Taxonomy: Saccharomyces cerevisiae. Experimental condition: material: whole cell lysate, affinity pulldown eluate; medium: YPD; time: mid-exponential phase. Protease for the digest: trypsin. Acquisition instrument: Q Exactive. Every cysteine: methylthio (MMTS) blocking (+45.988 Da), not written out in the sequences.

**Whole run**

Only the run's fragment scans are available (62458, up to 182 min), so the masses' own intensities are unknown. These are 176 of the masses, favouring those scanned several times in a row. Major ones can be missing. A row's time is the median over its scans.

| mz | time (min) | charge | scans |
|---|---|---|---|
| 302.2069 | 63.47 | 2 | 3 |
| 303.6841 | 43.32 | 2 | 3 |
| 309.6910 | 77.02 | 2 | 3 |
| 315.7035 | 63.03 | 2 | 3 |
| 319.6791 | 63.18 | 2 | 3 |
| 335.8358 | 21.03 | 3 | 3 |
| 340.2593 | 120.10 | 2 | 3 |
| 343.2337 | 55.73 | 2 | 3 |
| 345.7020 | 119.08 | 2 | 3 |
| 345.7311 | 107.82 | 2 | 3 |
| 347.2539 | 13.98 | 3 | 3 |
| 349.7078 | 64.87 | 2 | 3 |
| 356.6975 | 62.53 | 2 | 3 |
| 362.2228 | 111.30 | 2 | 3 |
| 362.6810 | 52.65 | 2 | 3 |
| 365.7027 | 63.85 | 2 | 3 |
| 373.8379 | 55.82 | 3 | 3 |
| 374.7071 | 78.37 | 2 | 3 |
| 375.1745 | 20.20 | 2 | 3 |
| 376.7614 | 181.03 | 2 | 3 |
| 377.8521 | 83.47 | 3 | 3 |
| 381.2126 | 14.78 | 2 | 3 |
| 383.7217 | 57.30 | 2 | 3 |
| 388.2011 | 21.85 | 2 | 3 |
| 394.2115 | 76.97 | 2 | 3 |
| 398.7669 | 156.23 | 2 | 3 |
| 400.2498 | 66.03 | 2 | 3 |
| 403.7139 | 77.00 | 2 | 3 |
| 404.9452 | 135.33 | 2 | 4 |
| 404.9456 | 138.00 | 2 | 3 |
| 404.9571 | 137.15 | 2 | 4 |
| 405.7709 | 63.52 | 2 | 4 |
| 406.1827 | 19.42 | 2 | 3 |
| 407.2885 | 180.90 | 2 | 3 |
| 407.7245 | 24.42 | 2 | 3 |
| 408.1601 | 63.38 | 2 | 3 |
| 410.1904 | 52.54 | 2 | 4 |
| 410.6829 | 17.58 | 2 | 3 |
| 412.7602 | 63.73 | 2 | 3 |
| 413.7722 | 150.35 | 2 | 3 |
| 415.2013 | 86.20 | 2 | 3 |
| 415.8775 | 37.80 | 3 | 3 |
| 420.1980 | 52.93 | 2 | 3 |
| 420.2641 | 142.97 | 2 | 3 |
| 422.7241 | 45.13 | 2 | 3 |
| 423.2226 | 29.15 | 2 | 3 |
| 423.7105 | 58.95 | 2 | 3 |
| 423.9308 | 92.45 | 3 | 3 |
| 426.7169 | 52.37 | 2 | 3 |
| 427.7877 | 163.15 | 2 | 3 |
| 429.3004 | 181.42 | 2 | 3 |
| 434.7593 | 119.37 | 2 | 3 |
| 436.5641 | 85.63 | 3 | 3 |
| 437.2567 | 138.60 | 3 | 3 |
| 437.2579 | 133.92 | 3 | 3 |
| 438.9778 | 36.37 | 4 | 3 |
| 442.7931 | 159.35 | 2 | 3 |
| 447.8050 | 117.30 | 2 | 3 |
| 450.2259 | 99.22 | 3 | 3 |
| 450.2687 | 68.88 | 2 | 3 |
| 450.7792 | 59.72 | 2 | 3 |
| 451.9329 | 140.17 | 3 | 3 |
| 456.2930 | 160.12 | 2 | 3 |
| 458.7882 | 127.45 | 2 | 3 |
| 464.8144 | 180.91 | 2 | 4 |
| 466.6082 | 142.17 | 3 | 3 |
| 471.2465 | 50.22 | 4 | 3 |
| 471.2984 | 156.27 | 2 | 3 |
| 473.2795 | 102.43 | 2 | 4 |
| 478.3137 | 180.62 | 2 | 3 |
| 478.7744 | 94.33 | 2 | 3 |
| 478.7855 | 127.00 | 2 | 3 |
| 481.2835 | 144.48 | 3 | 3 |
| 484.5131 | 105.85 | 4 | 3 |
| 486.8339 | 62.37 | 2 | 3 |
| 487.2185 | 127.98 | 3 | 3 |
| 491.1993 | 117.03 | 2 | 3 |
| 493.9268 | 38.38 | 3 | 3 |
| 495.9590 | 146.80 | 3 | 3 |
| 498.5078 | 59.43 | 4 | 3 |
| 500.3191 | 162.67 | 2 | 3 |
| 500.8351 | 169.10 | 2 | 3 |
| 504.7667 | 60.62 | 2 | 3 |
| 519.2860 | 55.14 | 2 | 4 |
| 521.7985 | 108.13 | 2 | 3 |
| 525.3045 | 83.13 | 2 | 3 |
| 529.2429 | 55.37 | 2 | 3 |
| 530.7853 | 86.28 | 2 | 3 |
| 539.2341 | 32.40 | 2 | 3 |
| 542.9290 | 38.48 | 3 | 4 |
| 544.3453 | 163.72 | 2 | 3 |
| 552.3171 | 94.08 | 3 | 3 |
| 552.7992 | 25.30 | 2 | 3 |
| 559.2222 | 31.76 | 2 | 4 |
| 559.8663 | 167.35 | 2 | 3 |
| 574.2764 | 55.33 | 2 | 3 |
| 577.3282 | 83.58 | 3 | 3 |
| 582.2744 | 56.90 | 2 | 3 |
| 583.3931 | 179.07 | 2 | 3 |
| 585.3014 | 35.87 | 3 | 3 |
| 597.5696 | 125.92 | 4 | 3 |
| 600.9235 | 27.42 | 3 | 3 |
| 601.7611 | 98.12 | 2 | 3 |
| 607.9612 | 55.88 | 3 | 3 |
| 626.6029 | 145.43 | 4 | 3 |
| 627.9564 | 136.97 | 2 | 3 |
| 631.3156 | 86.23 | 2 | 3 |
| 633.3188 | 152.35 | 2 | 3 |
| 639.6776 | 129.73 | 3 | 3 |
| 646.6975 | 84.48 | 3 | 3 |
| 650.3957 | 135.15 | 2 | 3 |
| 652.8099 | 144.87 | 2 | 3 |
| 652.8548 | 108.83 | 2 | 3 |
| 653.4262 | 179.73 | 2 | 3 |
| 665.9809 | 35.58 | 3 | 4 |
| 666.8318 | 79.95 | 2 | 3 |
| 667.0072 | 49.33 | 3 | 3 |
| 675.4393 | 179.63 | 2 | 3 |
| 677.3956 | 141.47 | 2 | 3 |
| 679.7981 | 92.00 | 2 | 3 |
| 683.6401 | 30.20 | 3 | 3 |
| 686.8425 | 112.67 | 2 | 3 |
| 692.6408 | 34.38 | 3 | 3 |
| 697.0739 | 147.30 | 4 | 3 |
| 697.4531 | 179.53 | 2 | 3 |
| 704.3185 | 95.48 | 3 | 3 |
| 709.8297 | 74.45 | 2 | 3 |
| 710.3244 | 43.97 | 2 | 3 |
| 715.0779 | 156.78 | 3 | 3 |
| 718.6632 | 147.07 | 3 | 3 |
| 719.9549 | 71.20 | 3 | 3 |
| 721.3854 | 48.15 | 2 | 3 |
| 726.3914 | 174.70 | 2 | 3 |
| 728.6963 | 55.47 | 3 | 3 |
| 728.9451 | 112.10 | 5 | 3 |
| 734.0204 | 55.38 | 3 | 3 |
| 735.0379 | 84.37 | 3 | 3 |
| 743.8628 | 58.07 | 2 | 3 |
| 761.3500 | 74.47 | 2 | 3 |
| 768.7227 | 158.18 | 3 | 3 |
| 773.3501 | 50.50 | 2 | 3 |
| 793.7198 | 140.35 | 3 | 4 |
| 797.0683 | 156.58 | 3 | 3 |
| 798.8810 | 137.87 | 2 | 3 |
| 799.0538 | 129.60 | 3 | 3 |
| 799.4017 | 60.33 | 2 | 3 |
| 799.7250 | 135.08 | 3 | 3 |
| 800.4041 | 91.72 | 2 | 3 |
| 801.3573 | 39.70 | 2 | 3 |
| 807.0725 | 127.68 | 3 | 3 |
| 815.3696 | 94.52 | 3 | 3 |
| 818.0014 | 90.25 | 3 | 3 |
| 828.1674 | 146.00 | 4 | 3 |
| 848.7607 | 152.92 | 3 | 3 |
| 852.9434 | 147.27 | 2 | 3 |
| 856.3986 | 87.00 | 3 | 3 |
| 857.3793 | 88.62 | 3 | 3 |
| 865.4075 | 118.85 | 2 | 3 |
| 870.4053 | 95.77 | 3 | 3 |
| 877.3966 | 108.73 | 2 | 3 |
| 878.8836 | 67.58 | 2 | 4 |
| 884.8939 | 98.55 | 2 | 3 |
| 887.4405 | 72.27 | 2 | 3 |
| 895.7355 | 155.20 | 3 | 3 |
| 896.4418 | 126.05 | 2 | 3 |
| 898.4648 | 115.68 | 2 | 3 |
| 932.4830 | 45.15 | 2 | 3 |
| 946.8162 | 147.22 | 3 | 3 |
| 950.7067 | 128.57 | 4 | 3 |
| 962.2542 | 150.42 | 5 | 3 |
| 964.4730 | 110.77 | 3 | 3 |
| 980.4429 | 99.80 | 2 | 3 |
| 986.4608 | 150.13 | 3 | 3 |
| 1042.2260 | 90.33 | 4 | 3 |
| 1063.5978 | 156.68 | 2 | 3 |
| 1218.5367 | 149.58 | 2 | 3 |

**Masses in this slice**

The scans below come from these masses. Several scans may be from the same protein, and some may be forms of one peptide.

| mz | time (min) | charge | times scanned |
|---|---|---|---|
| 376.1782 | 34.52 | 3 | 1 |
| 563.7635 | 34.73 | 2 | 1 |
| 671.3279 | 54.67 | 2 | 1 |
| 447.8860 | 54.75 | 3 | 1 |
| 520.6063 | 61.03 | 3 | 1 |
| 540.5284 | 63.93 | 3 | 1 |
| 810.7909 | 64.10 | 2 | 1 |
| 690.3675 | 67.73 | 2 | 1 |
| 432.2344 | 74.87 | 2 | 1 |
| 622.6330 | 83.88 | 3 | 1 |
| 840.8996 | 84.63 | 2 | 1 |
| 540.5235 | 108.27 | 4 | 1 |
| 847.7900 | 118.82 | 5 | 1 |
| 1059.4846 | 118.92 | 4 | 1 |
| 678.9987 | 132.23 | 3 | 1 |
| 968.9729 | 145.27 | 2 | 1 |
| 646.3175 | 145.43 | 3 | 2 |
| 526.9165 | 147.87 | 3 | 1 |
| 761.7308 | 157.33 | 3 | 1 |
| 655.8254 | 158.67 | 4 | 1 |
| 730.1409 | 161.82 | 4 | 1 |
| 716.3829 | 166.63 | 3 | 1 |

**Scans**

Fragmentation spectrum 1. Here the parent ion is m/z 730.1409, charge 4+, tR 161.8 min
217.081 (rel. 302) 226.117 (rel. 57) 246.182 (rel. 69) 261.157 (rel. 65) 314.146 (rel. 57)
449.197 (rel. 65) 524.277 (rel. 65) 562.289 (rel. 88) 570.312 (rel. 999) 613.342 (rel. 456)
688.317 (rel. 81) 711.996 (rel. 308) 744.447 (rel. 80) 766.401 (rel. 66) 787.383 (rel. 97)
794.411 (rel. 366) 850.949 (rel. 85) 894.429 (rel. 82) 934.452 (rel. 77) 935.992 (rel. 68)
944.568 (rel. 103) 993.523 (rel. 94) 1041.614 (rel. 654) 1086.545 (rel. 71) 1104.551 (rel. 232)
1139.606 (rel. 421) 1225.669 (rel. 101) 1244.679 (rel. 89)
Peaks accounted for: y2 at 246.182, y11 at 1139.606, y11 2+ at 570.312, y15 2+ at 794.411, y16 2+ at 850.949, y18 2+ at 935.992, b7 at 688.317, b8 at 787.383, b9 at 934.452, b11 at 1104.551, b3-H2O at 226.117, b11-H2O at 1086.545, int ES at 217.081
Top candidate: ATAESDLVFLGLIGIYDPPRNETAGAVK - 90%

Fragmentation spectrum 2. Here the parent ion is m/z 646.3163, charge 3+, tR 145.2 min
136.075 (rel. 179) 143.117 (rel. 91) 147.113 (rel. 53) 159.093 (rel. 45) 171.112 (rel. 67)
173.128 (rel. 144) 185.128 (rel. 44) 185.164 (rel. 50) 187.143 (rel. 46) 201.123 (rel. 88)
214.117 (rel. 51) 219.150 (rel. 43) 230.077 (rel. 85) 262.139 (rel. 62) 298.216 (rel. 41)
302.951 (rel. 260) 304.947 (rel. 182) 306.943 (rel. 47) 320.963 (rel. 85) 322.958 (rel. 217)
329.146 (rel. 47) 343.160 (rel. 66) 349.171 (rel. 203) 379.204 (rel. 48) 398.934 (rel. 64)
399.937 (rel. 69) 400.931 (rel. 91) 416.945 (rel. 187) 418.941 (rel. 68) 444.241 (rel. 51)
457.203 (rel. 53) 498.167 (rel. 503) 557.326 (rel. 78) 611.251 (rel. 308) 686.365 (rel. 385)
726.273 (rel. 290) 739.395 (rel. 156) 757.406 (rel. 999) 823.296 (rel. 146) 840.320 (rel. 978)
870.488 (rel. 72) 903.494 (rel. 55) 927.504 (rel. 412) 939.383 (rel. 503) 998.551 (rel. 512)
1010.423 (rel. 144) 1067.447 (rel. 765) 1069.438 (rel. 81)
Peaks accounted for: y1 at 147.113, y2 at 262.139, y3 at 349.171, y4 at 498.167, y5 at 611.251, y6 at 726.273, y7 at 840.320, y8 at 939.383, y9 at 1010.423, y10 at 1067.447, b4 at 444.241, b5 at 557.326, b6 at 686.365, b7 at 757.406, b7 2+ at 379.204, b8 at 870.488, b9 at 927.504, b10 at 998.551, y7-NH3 at 823.296, b7-H2O at 739.395, int LG-CO at 143.117, int LG at 171.112, int SL-CO at 173.128, int AL at 185.128, int SL at 201.123, int VN at 214.117, int ND at 230.077, int VND at 329.146, int NDI at 343.160
Top candidate: KLDSLEALGAVNDICSDK - 99%

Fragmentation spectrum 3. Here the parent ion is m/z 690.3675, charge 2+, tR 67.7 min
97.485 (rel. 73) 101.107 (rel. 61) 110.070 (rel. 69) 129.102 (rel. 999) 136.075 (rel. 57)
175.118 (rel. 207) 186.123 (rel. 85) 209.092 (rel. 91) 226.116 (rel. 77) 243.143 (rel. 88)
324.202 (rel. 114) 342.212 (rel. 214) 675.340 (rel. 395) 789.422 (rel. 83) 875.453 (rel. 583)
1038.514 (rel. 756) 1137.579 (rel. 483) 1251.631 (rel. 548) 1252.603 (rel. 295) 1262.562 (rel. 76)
Peaks accounted for: y1 at 175.118, y6 at 675.340, y8 at 875.453, y9 at 1038.514, y10 at 1137.579, y11 at 1251.631, b2 at 243.143, b3 at 342.212, b2-NH3 at 226.116, b3-H2O at 324.202, a1 at 101.107, Y immonium at 136.075
Top candidate: KNVYSLSNEGLR - 99%

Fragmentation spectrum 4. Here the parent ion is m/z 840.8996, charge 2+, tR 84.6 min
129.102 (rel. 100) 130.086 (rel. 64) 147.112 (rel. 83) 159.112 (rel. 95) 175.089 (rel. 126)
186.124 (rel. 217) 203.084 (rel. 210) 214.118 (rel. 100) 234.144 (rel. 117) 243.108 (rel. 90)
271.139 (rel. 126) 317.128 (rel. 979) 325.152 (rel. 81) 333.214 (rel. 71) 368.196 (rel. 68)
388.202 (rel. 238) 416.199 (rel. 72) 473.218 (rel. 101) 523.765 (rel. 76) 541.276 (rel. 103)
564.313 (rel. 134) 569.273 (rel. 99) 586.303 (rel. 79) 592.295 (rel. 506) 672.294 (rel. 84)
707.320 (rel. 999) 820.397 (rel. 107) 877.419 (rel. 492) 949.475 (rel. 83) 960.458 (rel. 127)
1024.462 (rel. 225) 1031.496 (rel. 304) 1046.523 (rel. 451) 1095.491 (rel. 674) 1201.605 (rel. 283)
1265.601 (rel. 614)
Peaks accounted for: y1 at 147.112, y2 at 234.144, y3 at 333.214, y6 at 592.295, y7 at 707.320, y8 at 820.397, y9 at 877.419, y10 at 1024.462, y11 at 1095.491, y13 at 1265.601, b2 at 203.084, b3 at 317.128, b4 at 416.199, b5 at 473.218, b6 at 586.303, y1-H2O at 129.102, y1-NH3 at 130.086, y10-CH4SO at 960.458, y11-CH4SO at 1031.496, y13-CH4SO at 1201.605, b6-NH3 at 569.273, a2 at 175.089, a4 at 388.202, int NV-CO at 186.124, int NV at 214.118, int NVG at 271.139
Top candidate: MANVGIAM(+15.99)GIN(+0.98)GSDVSK - 99%

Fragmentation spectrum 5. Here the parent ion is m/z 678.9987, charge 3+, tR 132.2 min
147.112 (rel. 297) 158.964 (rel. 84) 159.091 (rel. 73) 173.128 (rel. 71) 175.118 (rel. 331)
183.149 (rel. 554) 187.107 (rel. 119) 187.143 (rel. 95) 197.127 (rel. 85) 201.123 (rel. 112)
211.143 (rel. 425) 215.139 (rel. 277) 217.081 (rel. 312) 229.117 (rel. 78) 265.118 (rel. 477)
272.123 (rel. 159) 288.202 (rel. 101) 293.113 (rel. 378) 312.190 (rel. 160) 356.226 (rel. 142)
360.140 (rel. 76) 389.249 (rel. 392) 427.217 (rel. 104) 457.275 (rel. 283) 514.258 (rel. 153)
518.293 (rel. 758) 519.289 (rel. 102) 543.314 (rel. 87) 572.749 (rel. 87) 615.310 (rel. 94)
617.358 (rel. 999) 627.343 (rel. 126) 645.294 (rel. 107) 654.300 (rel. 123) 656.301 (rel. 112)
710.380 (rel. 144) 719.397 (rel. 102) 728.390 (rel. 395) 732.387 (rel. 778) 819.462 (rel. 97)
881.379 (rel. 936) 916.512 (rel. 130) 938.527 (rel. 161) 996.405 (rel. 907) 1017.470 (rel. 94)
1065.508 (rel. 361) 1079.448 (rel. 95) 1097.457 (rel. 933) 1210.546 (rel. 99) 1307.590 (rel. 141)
Peaks accounted for: y1 at 175.118, y2 at 288.202, y3 at 389.249, y4 at 518.293, y5 at 617.358, y6 at 732.387, y7 at 881.379, y8 at 996.405, y9 at 1097.457, y10 at 1210.546, y11 at 1307.590, y11 2+ at 654.300, b3 at 272.123, b4 at 514.258, b5 at 627.343, b6 at 728.390, b8 at 938.527, y9-H2O at 1079.448, y11-H2O 2+ at 645.294, b6-H2O at 710.380, int PL-CO at 183.149, int IT-CO at 187.143, int IT-H2O at 197.127, int VE-CO at 201.123, int PL at 211.143, int IT at 215.139, int TD at 217.081, int VE at 229.117, int ITP at 312.190, int K(+114.04)I at 356.226, int PLTD at 427.217, int K(+114.04)IT at 457.275
Top candidate: DGVK(+114.04)ITPLTDCDVETIR - 90%

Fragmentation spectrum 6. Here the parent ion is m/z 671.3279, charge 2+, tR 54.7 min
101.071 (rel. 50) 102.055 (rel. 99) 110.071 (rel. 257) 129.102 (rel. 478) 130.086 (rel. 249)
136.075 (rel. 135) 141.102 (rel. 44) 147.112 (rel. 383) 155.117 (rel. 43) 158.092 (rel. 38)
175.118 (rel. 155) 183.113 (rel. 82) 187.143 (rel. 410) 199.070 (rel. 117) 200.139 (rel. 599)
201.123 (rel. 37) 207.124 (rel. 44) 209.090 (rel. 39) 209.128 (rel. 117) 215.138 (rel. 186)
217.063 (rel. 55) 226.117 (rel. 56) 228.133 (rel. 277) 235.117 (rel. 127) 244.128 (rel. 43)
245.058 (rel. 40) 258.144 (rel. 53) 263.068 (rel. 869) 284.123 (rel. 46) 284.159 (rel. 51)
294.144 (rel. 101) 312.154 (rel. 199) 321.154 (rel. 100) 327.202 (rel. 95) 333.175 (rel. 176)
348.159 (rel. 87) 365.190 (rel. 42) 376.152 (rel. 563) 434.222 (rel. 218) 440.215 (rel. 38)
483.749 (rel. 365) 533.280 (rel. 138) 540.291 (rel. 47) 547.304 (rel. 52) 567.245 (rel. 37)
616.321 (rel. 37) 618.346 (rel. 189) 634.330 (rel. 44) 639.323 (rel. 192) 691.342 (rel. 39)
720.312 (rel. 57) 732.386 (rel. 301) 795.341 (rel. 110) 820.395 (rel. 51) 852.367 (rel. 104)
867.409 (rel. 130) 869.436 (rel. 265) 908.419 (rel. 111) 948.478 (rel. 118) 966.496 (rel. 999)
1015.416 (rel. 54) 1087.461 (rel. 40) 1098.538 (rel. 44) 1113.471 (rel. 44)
Peaks accounted for: y1 at 147.112, y3 at 333.175, y4 at 434.222, y5 at 547.304, y6 at 618.346, y7 at 732.386, y8 at 869.436, y9 at 966.496, y9 2+ at 483.749, y10 2+ at 540.291, b2 at 263.068, b3 at 376.152, b7 at 795.341, b8 at 908.419, y1-H2O at 129.102, y1-NH3 at 130.086, y2-H2O at 258.144, y9-H2O at 948.478, b2-CH4SO at 199.070, b2-H2O at 245.058, b3-CH4SO at 312.154, a3 at 348.159, p-CH4SO 2+ at 639.323, int LT-CO at 187.143, int PH-CO at 207.124, int LT at 215.138, int PH at 235.117, int PHNAL at 533.280, int PHNALT at 634.330, E immonium at 102.055, H immonium at 110.071
Top candidate: M(+15.99)DLPHNALTGEK - 99%

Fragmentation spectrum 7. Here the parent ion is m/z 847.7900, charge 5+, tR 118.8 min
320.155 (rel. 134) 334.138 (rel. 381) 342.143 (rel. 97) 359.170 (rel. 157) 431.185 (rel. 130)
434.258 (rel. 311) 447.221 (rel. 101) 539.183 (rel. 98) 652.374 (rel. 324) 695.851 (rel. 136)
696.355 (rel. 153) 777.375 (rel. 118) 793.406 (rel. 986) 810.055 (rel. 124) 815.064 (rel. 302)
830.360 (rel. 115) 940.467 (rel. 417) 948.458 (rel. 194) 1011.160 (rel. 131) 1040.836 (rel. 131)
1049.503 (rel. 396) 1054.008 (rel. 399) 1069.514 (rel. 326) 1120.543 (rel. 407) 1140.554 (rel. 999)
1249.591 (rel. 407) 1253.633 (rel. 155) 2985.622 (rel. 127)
Peaks accounted for: y4 at 434.258, y6 at 696.355, y7 at 793.406, y8 at 940.467, y9 at 1069.514, y10 at 1140.554, y11 at 1253.633, y12 2+ at 695.851, y19 2+ at 1054.008, b4 at 431.185
Top candidate: STNQSNENDQSSLSQHNEKPGSAQFEHIAEFPFDSTVK - 90%

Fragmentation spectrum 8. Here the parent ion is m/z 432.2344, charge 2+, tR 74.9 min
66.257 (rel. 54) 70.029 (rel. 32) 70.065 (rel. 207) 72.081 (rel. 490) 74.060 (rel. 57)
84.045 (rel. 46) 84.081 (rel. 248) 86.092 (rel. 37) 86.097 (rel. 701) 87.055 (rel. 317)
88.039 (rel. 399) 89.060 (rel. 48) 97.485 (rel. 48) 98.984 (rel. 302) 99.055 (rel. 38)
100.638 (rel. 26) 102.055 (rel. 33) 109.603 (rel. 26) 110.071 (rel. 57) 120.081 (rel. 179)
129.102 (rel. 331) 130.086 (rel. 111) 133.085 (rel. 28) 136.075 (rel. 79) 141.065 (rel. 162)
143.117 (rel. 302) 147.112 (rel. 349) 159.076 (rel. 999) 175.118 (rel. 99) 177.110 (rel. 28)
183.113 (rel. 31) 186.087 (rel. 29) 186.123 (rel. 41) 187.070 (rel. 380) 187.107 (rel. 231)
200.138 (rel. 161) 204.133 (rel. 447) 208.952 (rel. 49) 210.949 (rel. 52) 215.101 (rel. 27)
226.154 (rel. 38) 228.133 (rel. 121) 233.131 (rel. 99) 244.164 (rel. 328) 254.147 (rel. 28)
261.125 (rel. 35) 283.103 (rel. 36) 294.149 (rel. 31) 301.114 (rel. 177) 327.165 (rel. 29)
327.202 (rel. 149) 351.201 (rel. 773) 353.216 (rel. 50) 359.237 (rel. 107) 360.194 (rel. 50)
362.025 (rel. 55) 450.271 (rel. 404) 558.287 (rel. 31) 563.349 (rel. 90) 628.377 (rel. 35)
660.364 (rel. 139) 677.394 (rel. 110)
Peaks accounted for: y1 at 147.112, y2 at 204.133, y3 at 351.201, y4 at 450.271, y5 at 563.349, y6 at 677.394, b2 at 187.070, b3 at 301.114, y1-H2O at 129.102, y1-NH3 at 130.086, y2-H2O at 186.123, y2-NH3 at 187.107, y6-NH3 at 660.364, b3-H2O at 283.103, a1 at 88.039, a2 at 159.076, int AN at 186.087, int NL-CO at 200.138, int NL at 228.133, int NLV at 327.202, V immonium at 72.081, K-NH3 immonium at 84.081, L/I immonium at 86.097, N immonium at 87.055, F immonium at 120.081
Top candidate: DANLVFGK - 99%

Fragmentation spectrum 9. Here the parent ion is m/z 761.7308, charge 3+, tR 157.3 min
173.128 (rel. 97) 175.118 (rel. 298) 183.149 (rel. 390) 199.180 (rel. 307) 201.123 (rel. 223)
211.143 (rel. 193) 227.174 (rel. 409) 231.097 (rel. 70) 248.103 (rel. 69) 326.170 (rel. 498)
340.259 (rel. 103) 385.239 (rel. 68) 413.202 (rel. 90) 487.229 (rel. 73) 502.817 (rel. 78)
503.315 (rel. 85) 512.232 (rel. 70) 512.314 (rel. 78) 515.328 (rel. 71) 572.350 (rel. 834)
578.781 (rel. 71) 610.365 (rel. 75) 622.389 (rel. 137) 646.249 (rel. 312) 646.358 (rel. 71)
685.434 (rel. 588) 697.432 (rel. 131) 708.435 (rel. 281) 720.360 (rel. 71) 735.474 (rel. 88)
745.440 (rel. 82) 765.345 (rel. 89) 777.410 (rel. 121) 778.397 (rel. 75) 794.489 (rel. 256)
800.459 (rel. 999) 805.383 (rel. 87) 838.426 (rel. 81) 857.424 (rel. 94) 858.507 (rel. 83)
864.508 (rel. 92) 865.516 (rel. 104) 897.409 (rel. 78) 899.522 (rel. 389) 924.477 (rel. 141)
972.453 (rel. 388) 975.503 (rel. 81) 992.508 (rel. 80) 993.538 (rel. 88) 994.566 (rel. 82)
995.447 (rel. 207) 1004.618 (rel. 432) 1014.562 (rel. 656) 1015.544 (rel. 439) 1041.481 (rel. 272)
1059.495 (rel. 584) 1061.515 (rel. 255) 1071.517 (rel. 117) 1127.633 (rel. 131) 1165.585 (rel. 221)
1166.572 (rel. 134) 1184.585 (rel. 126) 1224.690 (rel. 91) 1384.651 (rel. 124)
Peaks accounted for: y1 at 175.118, y4 at 515.328, y5 at 572.350, y6 at 685.434, y7 at 800.459, y8 at 899.522, y9 at 1014.562, y10 at 1127.633, y11 at 1224.690, b2 at 227.174, b4 at 512.314, b6 at 708.435, b7 at 857.424, b8 at 972.453, b9 at 1059.495, b10 2+ at 578.781, b12 at 1384.651, b9-H2O at 1041.481, a2 at 199.180, int PL-CO at 183.149, int PL at 211.143, int EPV at 326.170, int DSPL at 413.202
Top candidate: LLREPVCDSPLDVDIGNIIR - 99%

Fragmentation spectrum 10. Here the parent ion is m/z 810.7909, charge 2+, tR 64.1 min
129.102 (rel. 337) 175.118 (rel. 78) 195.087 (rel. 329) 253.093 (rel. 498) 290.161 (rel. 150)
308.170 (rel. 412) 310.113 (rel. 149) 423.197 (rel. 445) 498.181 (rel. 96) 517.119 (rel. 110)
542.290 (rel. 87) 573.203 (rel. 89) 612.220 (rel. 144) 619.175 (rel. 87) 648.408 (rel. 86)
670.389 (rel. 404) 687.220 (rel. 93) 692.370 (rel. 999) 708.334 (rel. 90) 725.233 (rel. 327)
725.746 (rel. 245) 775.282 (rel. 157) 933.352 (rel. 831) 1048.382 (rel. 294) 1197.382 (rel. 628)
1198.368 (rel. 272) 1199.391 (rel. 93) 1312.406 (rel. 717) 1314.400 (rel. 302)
Peaks accounted for: y1 at 175.118, y4 at 498.181, y5 at 612.220, y6 at 775.282, y8 at 933.352, y9 at 1048.382, y10 at 1197.382, y11 at 1312.406, y12 2+ at 725.233, b3 at 308.170, b4 at 423.197, b6 at 687.220, b3-H2O at 290.161, int GH at 195.087, int HD at 253.093, int GHD at 310.113
Top candidate: LGHDCDGTYNSSCR selected as M+1 - 99%

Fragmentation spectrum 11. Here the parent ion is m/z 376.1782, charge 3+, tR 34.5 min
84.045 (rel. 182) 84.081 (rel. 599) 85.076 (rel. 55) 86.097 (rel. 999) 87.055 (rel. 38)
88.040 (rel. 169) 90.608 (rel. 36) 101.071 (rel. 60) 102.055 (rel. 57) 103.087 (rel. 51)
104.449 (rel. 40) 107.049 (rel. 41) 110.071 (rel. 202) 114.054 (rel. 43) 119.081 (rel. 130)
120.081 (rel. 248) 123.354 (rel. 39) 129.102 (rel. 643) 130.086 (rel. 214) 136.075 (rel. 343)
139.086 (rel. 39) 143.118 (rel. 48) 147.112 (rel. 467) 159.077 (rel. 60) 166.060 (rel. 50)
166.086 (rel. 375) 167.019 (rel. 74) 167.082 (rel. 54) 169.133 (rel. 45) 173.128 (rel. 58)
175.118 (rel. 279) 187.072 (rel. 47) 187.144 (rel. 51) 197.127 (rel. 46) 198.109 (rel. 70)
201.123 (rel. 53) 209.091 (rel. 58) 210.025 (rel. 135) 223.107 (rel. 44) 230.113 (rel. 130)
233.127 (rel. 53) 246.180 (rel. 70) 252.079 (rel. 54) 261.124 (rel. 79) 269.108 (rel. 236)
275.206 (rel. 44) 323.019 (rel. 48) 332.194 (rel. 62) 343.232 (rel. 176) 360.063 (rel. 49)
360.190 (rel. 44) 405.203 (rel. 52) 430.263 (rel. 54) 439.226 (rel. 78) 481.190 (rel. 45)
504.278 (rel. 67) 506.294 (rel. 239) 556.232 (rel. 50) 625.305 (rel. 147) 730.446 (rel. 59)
Peaks accounted for: y1 at 147.112, y2 at 246.180, y3 at 343.232, y4 at 430.263, b2 at 269.108, b4 at 481.190, y1-H2O at 129.102, y1-NH3 at 130.086, K-NH3 immonium at 84.081, D immonium at 88.040, H immonium at 110.071
Top candidate: MHPDTDSPVK - 99%

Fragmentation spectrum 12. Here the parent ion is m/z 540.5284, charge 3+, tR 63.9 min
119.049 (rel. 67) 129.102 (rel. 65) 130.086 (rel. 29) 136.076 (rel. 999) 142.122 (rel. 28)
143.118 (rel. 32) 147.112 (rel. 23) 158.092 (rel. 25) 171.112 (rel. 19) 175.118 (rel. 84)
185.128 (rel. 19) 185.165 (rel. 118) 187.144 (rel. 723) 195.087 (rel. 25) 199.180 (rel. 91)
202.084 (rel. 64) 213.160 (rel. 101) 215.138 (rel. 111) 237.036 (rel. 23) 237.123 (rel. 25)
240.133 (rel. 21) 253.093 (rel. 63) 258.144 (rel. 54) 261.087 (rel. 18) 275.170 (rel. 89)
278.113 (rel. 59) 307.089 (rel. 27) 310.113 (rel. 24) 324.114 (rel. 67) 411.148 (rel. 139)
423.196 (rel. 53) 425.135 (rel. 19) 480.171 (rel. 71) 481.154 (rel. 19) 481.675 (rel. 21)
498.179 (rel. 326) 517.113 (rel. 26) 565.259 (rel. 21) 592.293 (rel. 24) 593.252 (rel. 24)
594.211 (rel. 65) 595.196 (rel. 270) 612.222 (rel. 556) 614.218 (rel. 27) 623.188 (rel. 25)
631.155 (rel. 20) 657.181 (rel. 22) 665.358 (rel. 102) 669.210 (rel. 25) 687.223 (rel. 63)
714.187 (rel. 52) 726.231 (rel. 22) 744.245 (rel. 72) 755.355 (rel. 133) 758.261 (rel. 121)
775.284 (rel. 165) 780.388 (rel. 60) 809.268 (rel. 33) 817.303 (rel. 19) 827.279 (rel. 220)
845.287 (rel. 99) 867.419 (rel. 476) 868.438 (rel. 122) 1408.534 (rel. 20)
Peaks accounted for: y1 at 175.118, y2 at 324.114, y3 at 411.148, y4 at 498.179, y5 at 612.222, y6 at 775.284, b2 at 171.112, b4 at 423.196, b6 at 687.223, b7 at 744.245, b8 at 845.287, y1-NH3 at 158.092, y2-NH3 at 307.089, y4-H2O at 480.171, y4-NH3 at 481.154, y5-H2O at 594.211, y5-NH3 at 595.196, y6-NH3 at 758.261, b6-H2O at 669.210, b7-H2O at 726.231, b8-H2O at 827.279, a2 at 143.118, int GH at 195.087, int NS at 202.084, int SC at 237.036, int HD at 253.093, int YN at 278.113, int GHD at 310.113, int HDCD at 517.113, Y immonium at 136.076
Top candidate: LGHDCDGTYNSSCR - 99%

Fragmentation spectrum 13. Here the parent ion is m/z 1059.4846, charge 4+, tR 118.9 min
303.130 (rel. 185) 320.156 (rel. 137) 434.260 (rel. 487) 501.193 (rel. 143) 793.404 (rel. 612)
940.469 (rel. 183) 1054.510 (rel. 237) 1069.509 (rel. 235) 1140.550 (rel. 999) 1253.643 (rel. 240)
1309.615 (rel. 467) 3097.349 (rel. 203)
Same neutral mass as scan 7, at another charge and at about the same time. Recurring here: that scan's y4, y7, y8, y9, y10 and y11.
Peaks accounted for: y4 at 434.260, y7 at 793.404, y8 at 940.469, y9 at 1069.509, y10 at 1140.550, y11 at 1253.643, b3 at 303.130, b5-NH3 at 501.193
Top candidate: STNQSNENDQSSLSQHNEKPGSAQFEHIAEFPFDSTVK - 60%

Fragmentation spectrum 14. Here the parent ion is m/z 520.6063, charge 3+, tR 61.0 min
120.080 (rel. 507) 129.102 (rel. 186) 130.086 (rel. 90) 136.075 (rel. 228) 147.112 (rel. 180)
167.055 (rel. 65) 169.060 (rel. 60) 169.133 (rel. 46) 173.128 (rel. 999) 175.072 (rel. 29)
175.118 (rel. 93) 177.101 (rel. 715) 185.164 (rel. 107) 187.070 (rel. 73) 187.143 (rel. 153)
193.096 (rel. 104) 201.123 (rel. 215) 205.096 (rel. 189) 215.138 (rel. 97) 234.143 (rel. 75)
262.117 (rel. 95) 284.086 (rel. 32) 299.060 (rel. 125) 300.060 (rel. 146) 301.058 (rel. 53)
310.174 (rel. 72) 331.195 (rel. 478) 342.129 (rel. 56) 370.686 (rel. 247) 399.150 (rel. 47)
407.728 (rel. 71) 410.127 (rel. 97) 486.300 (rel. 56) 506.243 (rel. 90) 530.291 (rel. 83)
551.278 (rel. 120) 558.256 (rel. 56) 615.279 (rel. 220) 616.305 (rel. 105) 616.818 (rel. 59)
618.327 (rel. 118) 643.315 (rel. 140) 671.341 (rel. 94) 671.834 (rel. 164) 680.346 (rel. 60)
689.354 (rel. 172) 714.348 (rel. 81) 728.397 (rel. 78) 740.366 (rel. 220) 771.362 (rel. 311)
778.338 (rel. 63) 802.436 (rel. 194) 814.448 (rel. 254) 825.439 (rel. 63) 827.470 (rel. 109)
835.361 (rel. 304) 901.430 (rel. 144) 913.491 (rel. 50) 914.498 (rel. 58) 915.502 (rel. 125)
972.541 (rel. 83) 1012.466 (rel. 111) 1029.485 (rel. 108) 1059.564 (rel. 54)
Peaks accounted for: y1 at 147.112, y2 at 234.143, y3 at 331.195, y6 at 689.354, y7 at 802.436, y9 at 972.541, y10 at 1059.564, y10 2+ at 530.291, y13 2+ at 680.346, b2 at 201.123, y1-H2O at 129.102, y1-NH3 at 130.086, y6-H2O at 671.341, y13-NH3 2+ at 671.834, a2 at 173.128
Top candidate: SLQGDSGLISRDPSK - 99%

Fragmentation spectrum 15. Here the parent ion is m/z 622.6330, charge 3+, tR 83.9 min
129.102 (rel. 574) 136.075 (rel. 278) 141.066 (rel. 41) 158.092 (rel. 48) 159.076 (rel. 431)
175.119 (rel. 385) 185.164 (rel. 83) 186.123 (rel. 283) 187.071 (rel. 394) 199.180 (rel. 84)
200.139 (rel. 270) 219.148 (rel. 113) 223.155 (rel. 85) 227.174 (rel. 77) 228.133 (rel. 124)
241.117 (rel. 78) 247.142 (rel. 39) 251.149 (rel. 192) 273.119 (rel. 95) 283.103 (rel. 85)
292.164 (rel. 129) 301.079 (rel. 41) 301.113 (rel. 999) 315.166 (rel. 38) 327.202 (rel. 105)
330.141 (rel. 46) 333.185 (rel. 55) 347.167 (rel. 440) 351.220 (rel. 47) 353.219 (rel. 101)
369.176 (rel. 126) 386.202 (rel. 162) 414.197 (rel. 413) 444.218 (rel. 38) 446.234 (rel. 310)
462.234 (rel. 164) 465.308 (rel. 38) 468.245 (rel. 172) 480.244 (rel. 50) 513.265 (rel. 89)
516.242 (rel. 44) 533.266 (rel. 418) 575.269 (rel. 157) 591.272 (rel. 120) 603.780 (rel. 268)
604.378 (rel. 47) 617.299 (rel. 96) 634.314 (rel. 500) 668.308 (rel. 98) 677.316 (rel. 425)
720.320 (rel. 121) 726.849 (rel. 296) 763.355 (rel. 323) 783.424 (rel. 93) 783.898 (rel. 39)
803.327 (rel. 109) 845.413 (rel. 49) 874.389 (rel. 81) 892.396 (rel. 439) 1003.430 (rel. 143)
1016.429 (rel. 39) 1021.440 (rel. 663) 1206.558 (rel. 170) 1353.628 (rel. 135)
Relative to scan 8, this peptide measures about 1002.42 Da heavier. The peaks in common include that scan's b2 and b3. Shifted by that mass: that scan's y2 to 1206.558 (y11 here), y3 to 1353.628 (y12 here).
Peaks accounted for: y1 at 175.119, y3 at 347.167, y4 at 446.234, y5 at 533.266, y6 at 634.314, y7 at 763.355, y8 at 892.396, y9 at 1021.440, y10 2+ at 575.269, y11 at 1206.558, y11 2+ at 603.780, y12 at 1353.628, y12 2+ at 677.316, y13 2+ at 726.849, b2 at 187.071, b3 at 301.113, b4 at 414.197, b5 at 513.265, y1-NH3 at 158.092, y3-NH3 at 330.141, y5-NH3 at 516.242, y8-H2O at 874.389, y9-H2O at 1003.430, y12-H2O 2+ at 668.308, b3-H2O at 283.103, a2 at 159.076, a3 at 273.119, a4 at 386.202, int GK at 186.123, int NL-CO at 200.139, int VF-CO at 219.148, int NL at 228.133, int VF at 247.142, int GKE at 315.166, int NLV at 327.202, int FGKE at 462.234
Top candidate: DANLVFGKEEETSVGDR - 99%

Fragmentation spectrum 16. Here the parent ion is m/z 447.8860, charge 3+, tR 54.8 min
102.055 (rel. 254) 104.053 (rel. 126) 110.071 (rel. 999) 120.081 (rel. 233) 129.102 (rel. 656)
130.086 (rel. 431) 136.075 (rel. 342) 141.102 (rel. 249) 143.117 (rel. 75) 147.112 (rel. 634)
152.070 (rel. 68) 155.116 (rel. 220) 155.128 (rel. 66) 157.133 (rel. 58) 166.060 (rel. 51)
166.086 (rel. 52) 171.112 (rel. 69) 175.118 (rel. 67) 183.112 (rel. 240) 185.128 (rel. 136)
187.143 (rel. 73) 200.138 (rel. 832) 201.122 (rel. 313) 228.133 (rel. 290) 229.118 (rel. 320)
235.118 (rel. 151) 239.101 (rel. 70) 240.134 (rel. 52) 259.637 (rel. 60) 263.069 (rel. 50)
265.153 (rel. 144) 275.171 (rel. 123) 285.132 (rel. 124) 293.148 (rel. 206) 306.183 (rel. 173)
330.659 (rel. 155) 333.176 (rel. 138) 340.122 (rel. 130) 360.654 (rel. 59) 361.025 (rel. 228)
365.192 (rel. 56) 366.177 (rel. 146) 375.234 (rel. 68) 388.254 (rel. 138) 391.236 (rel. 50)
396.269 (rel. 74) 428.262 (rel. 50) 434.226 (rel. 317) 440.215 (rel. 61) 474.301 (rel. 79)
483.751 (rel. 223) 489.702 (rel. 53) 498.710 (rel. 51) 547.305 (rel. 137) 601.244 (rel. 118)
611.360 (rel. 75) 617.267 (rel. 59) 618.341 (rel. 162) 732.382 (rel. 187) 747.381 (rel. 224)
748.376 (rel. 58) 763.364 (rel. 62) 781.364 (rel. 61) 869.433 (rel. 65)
The same neutral mass as scan 6, in a different charge state and at about the same time. Shared peaks include scan 6's y1, y3, y4, y5, y6, y7, y8 and y9 2+.
Peaks accounted for: y1 at 147.112, y3 at 333.176, y4 at 434.226, y5 at 547.305, y6 at 618.341, y7 at 732.382, y8 at 869.433, y9 2+ at 483.751, b2 at 263.069, y1-H2O at 129.102, y1-NH3 at 130.086, y5-H2O 2+ at 265.153, E immonium at 102.055, M immonium at 104.053, H immonium at 110.071
Top candidate: M(+15.99)DLPHNALTGEK - 99%

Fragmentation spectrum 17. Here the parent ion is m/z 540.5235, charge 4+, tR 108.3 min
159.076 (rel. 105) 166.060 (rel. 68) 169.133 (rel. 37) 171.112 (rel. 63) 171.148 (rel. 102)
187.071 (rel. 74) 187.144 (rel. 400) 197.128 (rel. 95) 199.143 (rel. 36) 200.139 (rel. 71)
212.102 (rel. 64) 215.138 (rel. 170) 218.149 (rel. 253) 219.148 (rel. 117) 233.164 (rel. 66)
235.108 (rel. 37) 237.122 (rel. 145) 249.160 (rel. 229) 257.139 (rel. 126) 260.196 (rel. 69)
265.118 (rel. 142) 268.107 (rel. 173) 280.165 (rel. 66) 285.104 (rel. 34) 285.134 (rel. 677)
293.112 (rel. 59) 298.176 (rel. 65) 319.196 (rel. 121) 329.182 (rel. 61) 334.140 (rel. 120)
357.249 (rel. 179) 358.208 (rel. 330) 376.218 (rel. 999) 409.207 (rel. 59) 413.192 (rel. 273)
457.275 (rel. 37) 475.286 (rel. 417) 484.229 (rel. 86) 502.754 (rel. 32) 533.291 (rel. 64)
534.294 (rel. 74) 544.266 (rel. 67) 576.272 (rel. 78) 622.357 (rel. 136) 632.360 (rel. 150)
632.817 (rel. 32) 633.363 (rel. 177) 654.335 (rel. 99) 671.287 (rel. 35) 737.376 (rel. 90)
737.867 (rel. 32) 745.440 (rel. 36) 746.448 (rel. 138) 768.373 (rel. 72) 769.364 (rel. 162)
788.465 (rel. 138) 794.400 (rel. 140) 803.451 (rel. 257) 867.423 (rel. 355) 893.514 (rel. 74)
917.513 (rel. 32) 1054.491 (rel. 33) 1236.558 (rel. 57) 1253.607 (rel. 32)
Peaks accounted for: y2 at 218.149, y3 at 319.196, y4 at 376.218, y5 at 475.286, y6 at 622.357, y7 at 737.376, y8 at 794.400, b2 at 285.134, b3 at 413.192, b4 at 484.229, b6 at 654.335, b7 at 768.373, b9 2+ at 502.754, b10 2+ at 576.272, b11 2+ at 632.817, b14 2+ at 769.364, y2-H2O at 200.139, y4-H2O at 358.208, y5-H2O at 457.275, a2 at 257.139, int TG at 159.076, int GI at 171.112, int LT-CO at 187.144, int LT-H2O at 197.128, int LT at 215.138, int VGTA at 329.182
Top candidate: FHQAGINVHM(+15.99)LTGDFVGTAK - 99%
Probably co-isolated: DAFIVLDSAK, charge 2, m/z 539.79; its peaks: b2 at 187.071, b3 at 334.140, y5 at 533.291, y6 at 632.360, y7 at 745.440

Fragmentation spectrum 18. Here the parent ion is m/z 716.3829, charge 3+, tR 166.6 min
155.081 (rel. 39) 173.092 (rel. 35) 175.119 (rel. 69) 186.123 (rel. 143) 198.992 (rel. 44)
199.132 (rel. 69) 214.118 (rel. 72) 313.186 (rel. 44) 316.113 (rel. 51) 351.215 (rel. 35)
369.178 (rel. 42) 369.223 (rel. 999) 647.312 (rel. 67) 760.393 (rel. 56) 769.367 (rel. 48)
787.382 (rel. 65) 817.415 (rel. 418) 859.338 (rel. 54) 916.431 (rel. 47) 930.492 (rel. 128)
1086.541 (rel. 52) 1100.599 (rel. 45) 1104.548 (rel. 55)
Peaks accounted for: y1 at 175.119, y3 at 369.223, y5 at 647.312, y6 at 760.393, y7 at 817.415, y8 at 930.492, y10 at 1100.599, b2 at 173.092, b8 at 787.382, b11 at 1104.548, y3-H2O at 351.215, b2-H2O at 155.081, b8-H2O at 769.367, b9-H2O at 916.431, b11-H2O at 1086.541
Top candidate: ATAESDLVFLGLIGIYDPPR - 99%

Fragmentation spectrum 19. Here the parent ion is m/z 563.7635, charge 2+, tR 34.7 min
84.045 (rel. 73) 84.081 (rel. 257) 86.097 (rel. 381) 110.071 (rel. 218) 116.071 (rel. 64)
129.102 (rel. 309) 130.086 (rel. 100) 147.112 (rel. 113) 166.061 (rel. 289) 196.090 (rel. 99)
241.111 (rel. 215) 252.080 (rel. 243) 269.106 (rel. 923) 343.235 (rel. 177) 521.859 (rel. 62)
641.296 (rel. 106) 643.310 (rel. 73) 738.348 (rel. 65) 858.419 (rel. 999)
The same neutral mass as scan 11, at another charge and at about the same time. Recurring here: that scan's b2, y1 and y3.
Peaks accounted for: y1 at 147.112, y3 at 343.235, y8 at 858.419, b2 at 269.106, y1-H2O at 129.102, y1-NH3 at 130.086, a2 at 241.111, K-NH3 immonium at 84.081, H immonium at 110.071
Top candidate: MHPDTDSPVK - 90%

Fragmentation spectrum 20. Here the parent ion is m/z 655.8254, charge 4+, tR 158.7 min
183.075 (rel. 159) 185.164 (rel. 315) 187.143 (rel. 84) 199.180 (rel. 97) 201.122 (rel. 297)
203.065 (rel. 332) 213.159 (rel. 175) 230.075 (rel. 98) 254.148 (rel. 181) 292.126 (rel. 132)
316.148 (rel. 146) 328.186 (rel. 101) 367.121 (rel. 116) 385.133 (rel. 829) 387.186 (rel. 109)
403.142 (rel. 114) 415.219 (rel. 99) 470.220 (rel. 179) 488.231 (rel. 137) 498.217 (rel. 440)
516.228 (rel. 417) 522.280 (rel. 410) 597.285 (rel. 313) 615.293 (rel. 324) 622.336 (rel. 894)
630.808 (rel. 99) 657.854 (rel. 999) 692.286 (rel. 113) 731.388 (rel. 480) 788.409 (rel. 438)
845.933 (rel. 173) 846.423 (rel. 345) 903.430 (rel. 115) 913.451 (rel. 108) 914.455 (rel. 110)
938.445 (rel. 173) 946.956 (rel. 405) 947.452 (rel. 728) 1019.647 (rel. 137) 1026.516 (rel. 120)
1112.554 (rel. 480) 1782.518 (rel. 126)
Peaks accounted for: y9 2+ at 522.280, y11 2+ at 622.336, y12 2+ at 657.854, y13 2+ at 731.388, y14 2+ at 788.409, y16 2+ at 903.430, y17 2+ at 946.956, b4 at 403.142, b5 at 516.228, b6 at 615.293, y8-NH3 at 913.451, y9-NH3 at 1026.516, y17-NH3 2+ at 938.445, b2-H2O at 183.075, b4-H2O at 385.133, b5-H2O at 498.217, b6-H2O at 597.285, a5 at 488.231, int IV-CO at 185.164, int LS at 201.122, int SD at 203.065, int IV at 213.159, int DN at 230.075, int SDI at 316.148, int DIV at 328.186, int ASDI at 387.186, int SDIV at 415.219, y8-NH3 isotope at 914.455, y17 2+ isotope at 947.452
Top candidate: EASDIVLSDDNFASILNAVEEGRR - 90%

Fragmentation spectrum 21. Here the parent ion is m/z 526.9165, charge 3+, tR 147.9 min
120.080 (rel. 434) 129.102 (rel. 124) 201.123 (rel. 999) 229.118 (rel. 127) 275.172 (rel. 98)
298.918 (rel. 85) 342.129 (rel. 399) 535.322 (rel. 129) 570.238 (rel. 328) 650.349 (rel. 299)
Peaks accounted for: y2 at 275.172, y4 at 535.322, y5 at 650.349, b2 at 229.118, b5 at 570.238, y1-H2O at 129.102, a2 at 201.123, int PED at 342.129, F immonium at 120.080
Top candidate: DLPEDIDMDLFQK - 90%

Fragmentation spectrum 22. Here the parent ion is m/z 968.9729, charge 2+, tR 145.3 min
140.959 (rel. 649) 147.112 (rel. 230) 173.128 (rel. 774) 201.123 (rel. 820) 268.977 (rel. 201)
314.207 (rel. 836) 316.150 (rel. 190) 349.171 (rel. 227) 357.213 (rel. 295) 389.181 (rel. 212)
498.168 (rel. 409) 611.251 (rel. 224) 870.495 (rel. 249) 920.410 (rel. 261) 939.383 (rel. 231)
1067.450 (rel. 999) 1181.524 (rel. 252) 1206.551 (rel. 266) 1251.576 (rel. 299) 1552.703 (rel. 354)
Same neutral mass as scan 2, at another charge and at about the same time. Recurring here: scan 2's b8, y1, y3, y4, y5, y8 and y10.
Peaks accounted for: y1 at 147.112, y3 at 349.171, y4 at 498.168, y5 at 611.251, y8 at 939.383, y10 at 1067.450, y12 at 1251.576, b3 at 357.213, b8 at 870.495, int LDS at 316.150
Top candidate: KLDSLEALGAVNDICSDK - 90%

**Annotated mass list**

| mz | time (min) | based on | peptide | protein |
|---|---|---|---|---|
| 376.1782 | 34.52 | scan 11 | MHPDTDSPVK | ENA2 (or a close relative) |
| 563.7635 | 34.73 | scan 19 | MHPDTDSPVK | ENA2 (or a close relative) |
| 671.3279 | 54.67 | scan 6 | M(+15.99)DLPHNALTGEK | ENA2 (or a close relative) |
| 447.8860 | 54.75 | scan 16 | M(+15.99)DLPHNALTGEK | ENA2 (or a close relative) |
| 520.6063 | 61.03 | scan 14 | SLQGDSGLISRDPSK | ENA2 (or a close relative) |
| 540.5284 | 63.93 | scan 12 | LGHDCDGTYNSSCR | ENA2 (or a close relative) |
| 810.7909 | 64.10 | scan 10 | LGHDCDGTYNSSCR selected as M+1 | ENA2 (or a close relative) |
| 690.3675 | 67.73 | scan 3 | KNVYSLSNEGLR | ENA2 (or a close relative) |
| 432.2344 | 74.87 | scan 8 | DANLVFGK | ENA2 (or a close relative) |
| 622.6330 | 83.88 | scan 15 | DANLVFGKEEETSVGDR | ENA2 (or a close relative) |
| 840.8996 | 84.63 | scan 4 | MANVGIAM(+15.99)GIN(+0.98)GSDVSK | ENA2 (or a close relative) |
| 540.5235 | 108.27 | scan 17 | FHQAGINVHM(+15.99)LTGDFVGTAK | ENA2 (or a close relative) |
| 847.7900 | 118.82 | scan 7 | STNQSNENDQSSLSQHNEKPGSAQFEHIAEFPFDSTVK | ENA2 (or a close relative) |
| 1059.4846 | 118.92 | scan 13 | STNQSNENDQSSLSQHNEKPGSAQFEHIAEFPFDSTVK (uncertain) | ENA2 (or a close relative), if the peptide is right |
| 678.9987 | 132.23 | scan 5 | DGVK(+114.04)ITPLTDCDVETIR | ENA2 (or a close relative) |
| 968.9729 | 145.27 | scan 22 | KLDSLEALGAVNDICSDK | ENA2 (or a close relative) |
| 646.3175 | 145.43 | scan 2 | KLDSLEALGAVNDICSDK | ENA2 (or a close relative) |
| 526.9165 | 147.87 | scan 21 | DLPEDIDMDLFQK | ENA2 (or a close relative) |
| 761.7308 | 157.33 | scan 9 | LLREPVCDSPLDVDIGNIIR | PEX4 |
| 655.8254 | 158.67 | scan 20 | EASDIVLSDDNFASILNAVEEGRR | ENA2 (or a close relative) |
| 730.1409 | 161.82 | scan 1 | ATAESDLVFLGLIGIYDPPRNETAGAVK | ENA2 (or a close relative) |
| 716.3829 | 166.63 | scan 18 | ATAESDLVFLGLIGIYDPPR | ENA2 (or a close relative) |

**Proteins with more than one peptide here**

- Scans 1, 2, 3, 4, 5, 6, 7, 8, 10, 11, 12, 14, 15, 16, 17, 18, 19, 20, 21 and 22: 16 peptides of Sodium/potassium exporting P-type ATPase 2 (ENA2, Q01896). These scans cover residues 189-205, 239-253, 353-370, 441-453, 493-542, 578-606, 633-660, 662-681, 767-807, 924-937 and 971-980 of its 1091 residues. Each could also come from a close relative. Scan 13 may belong here too.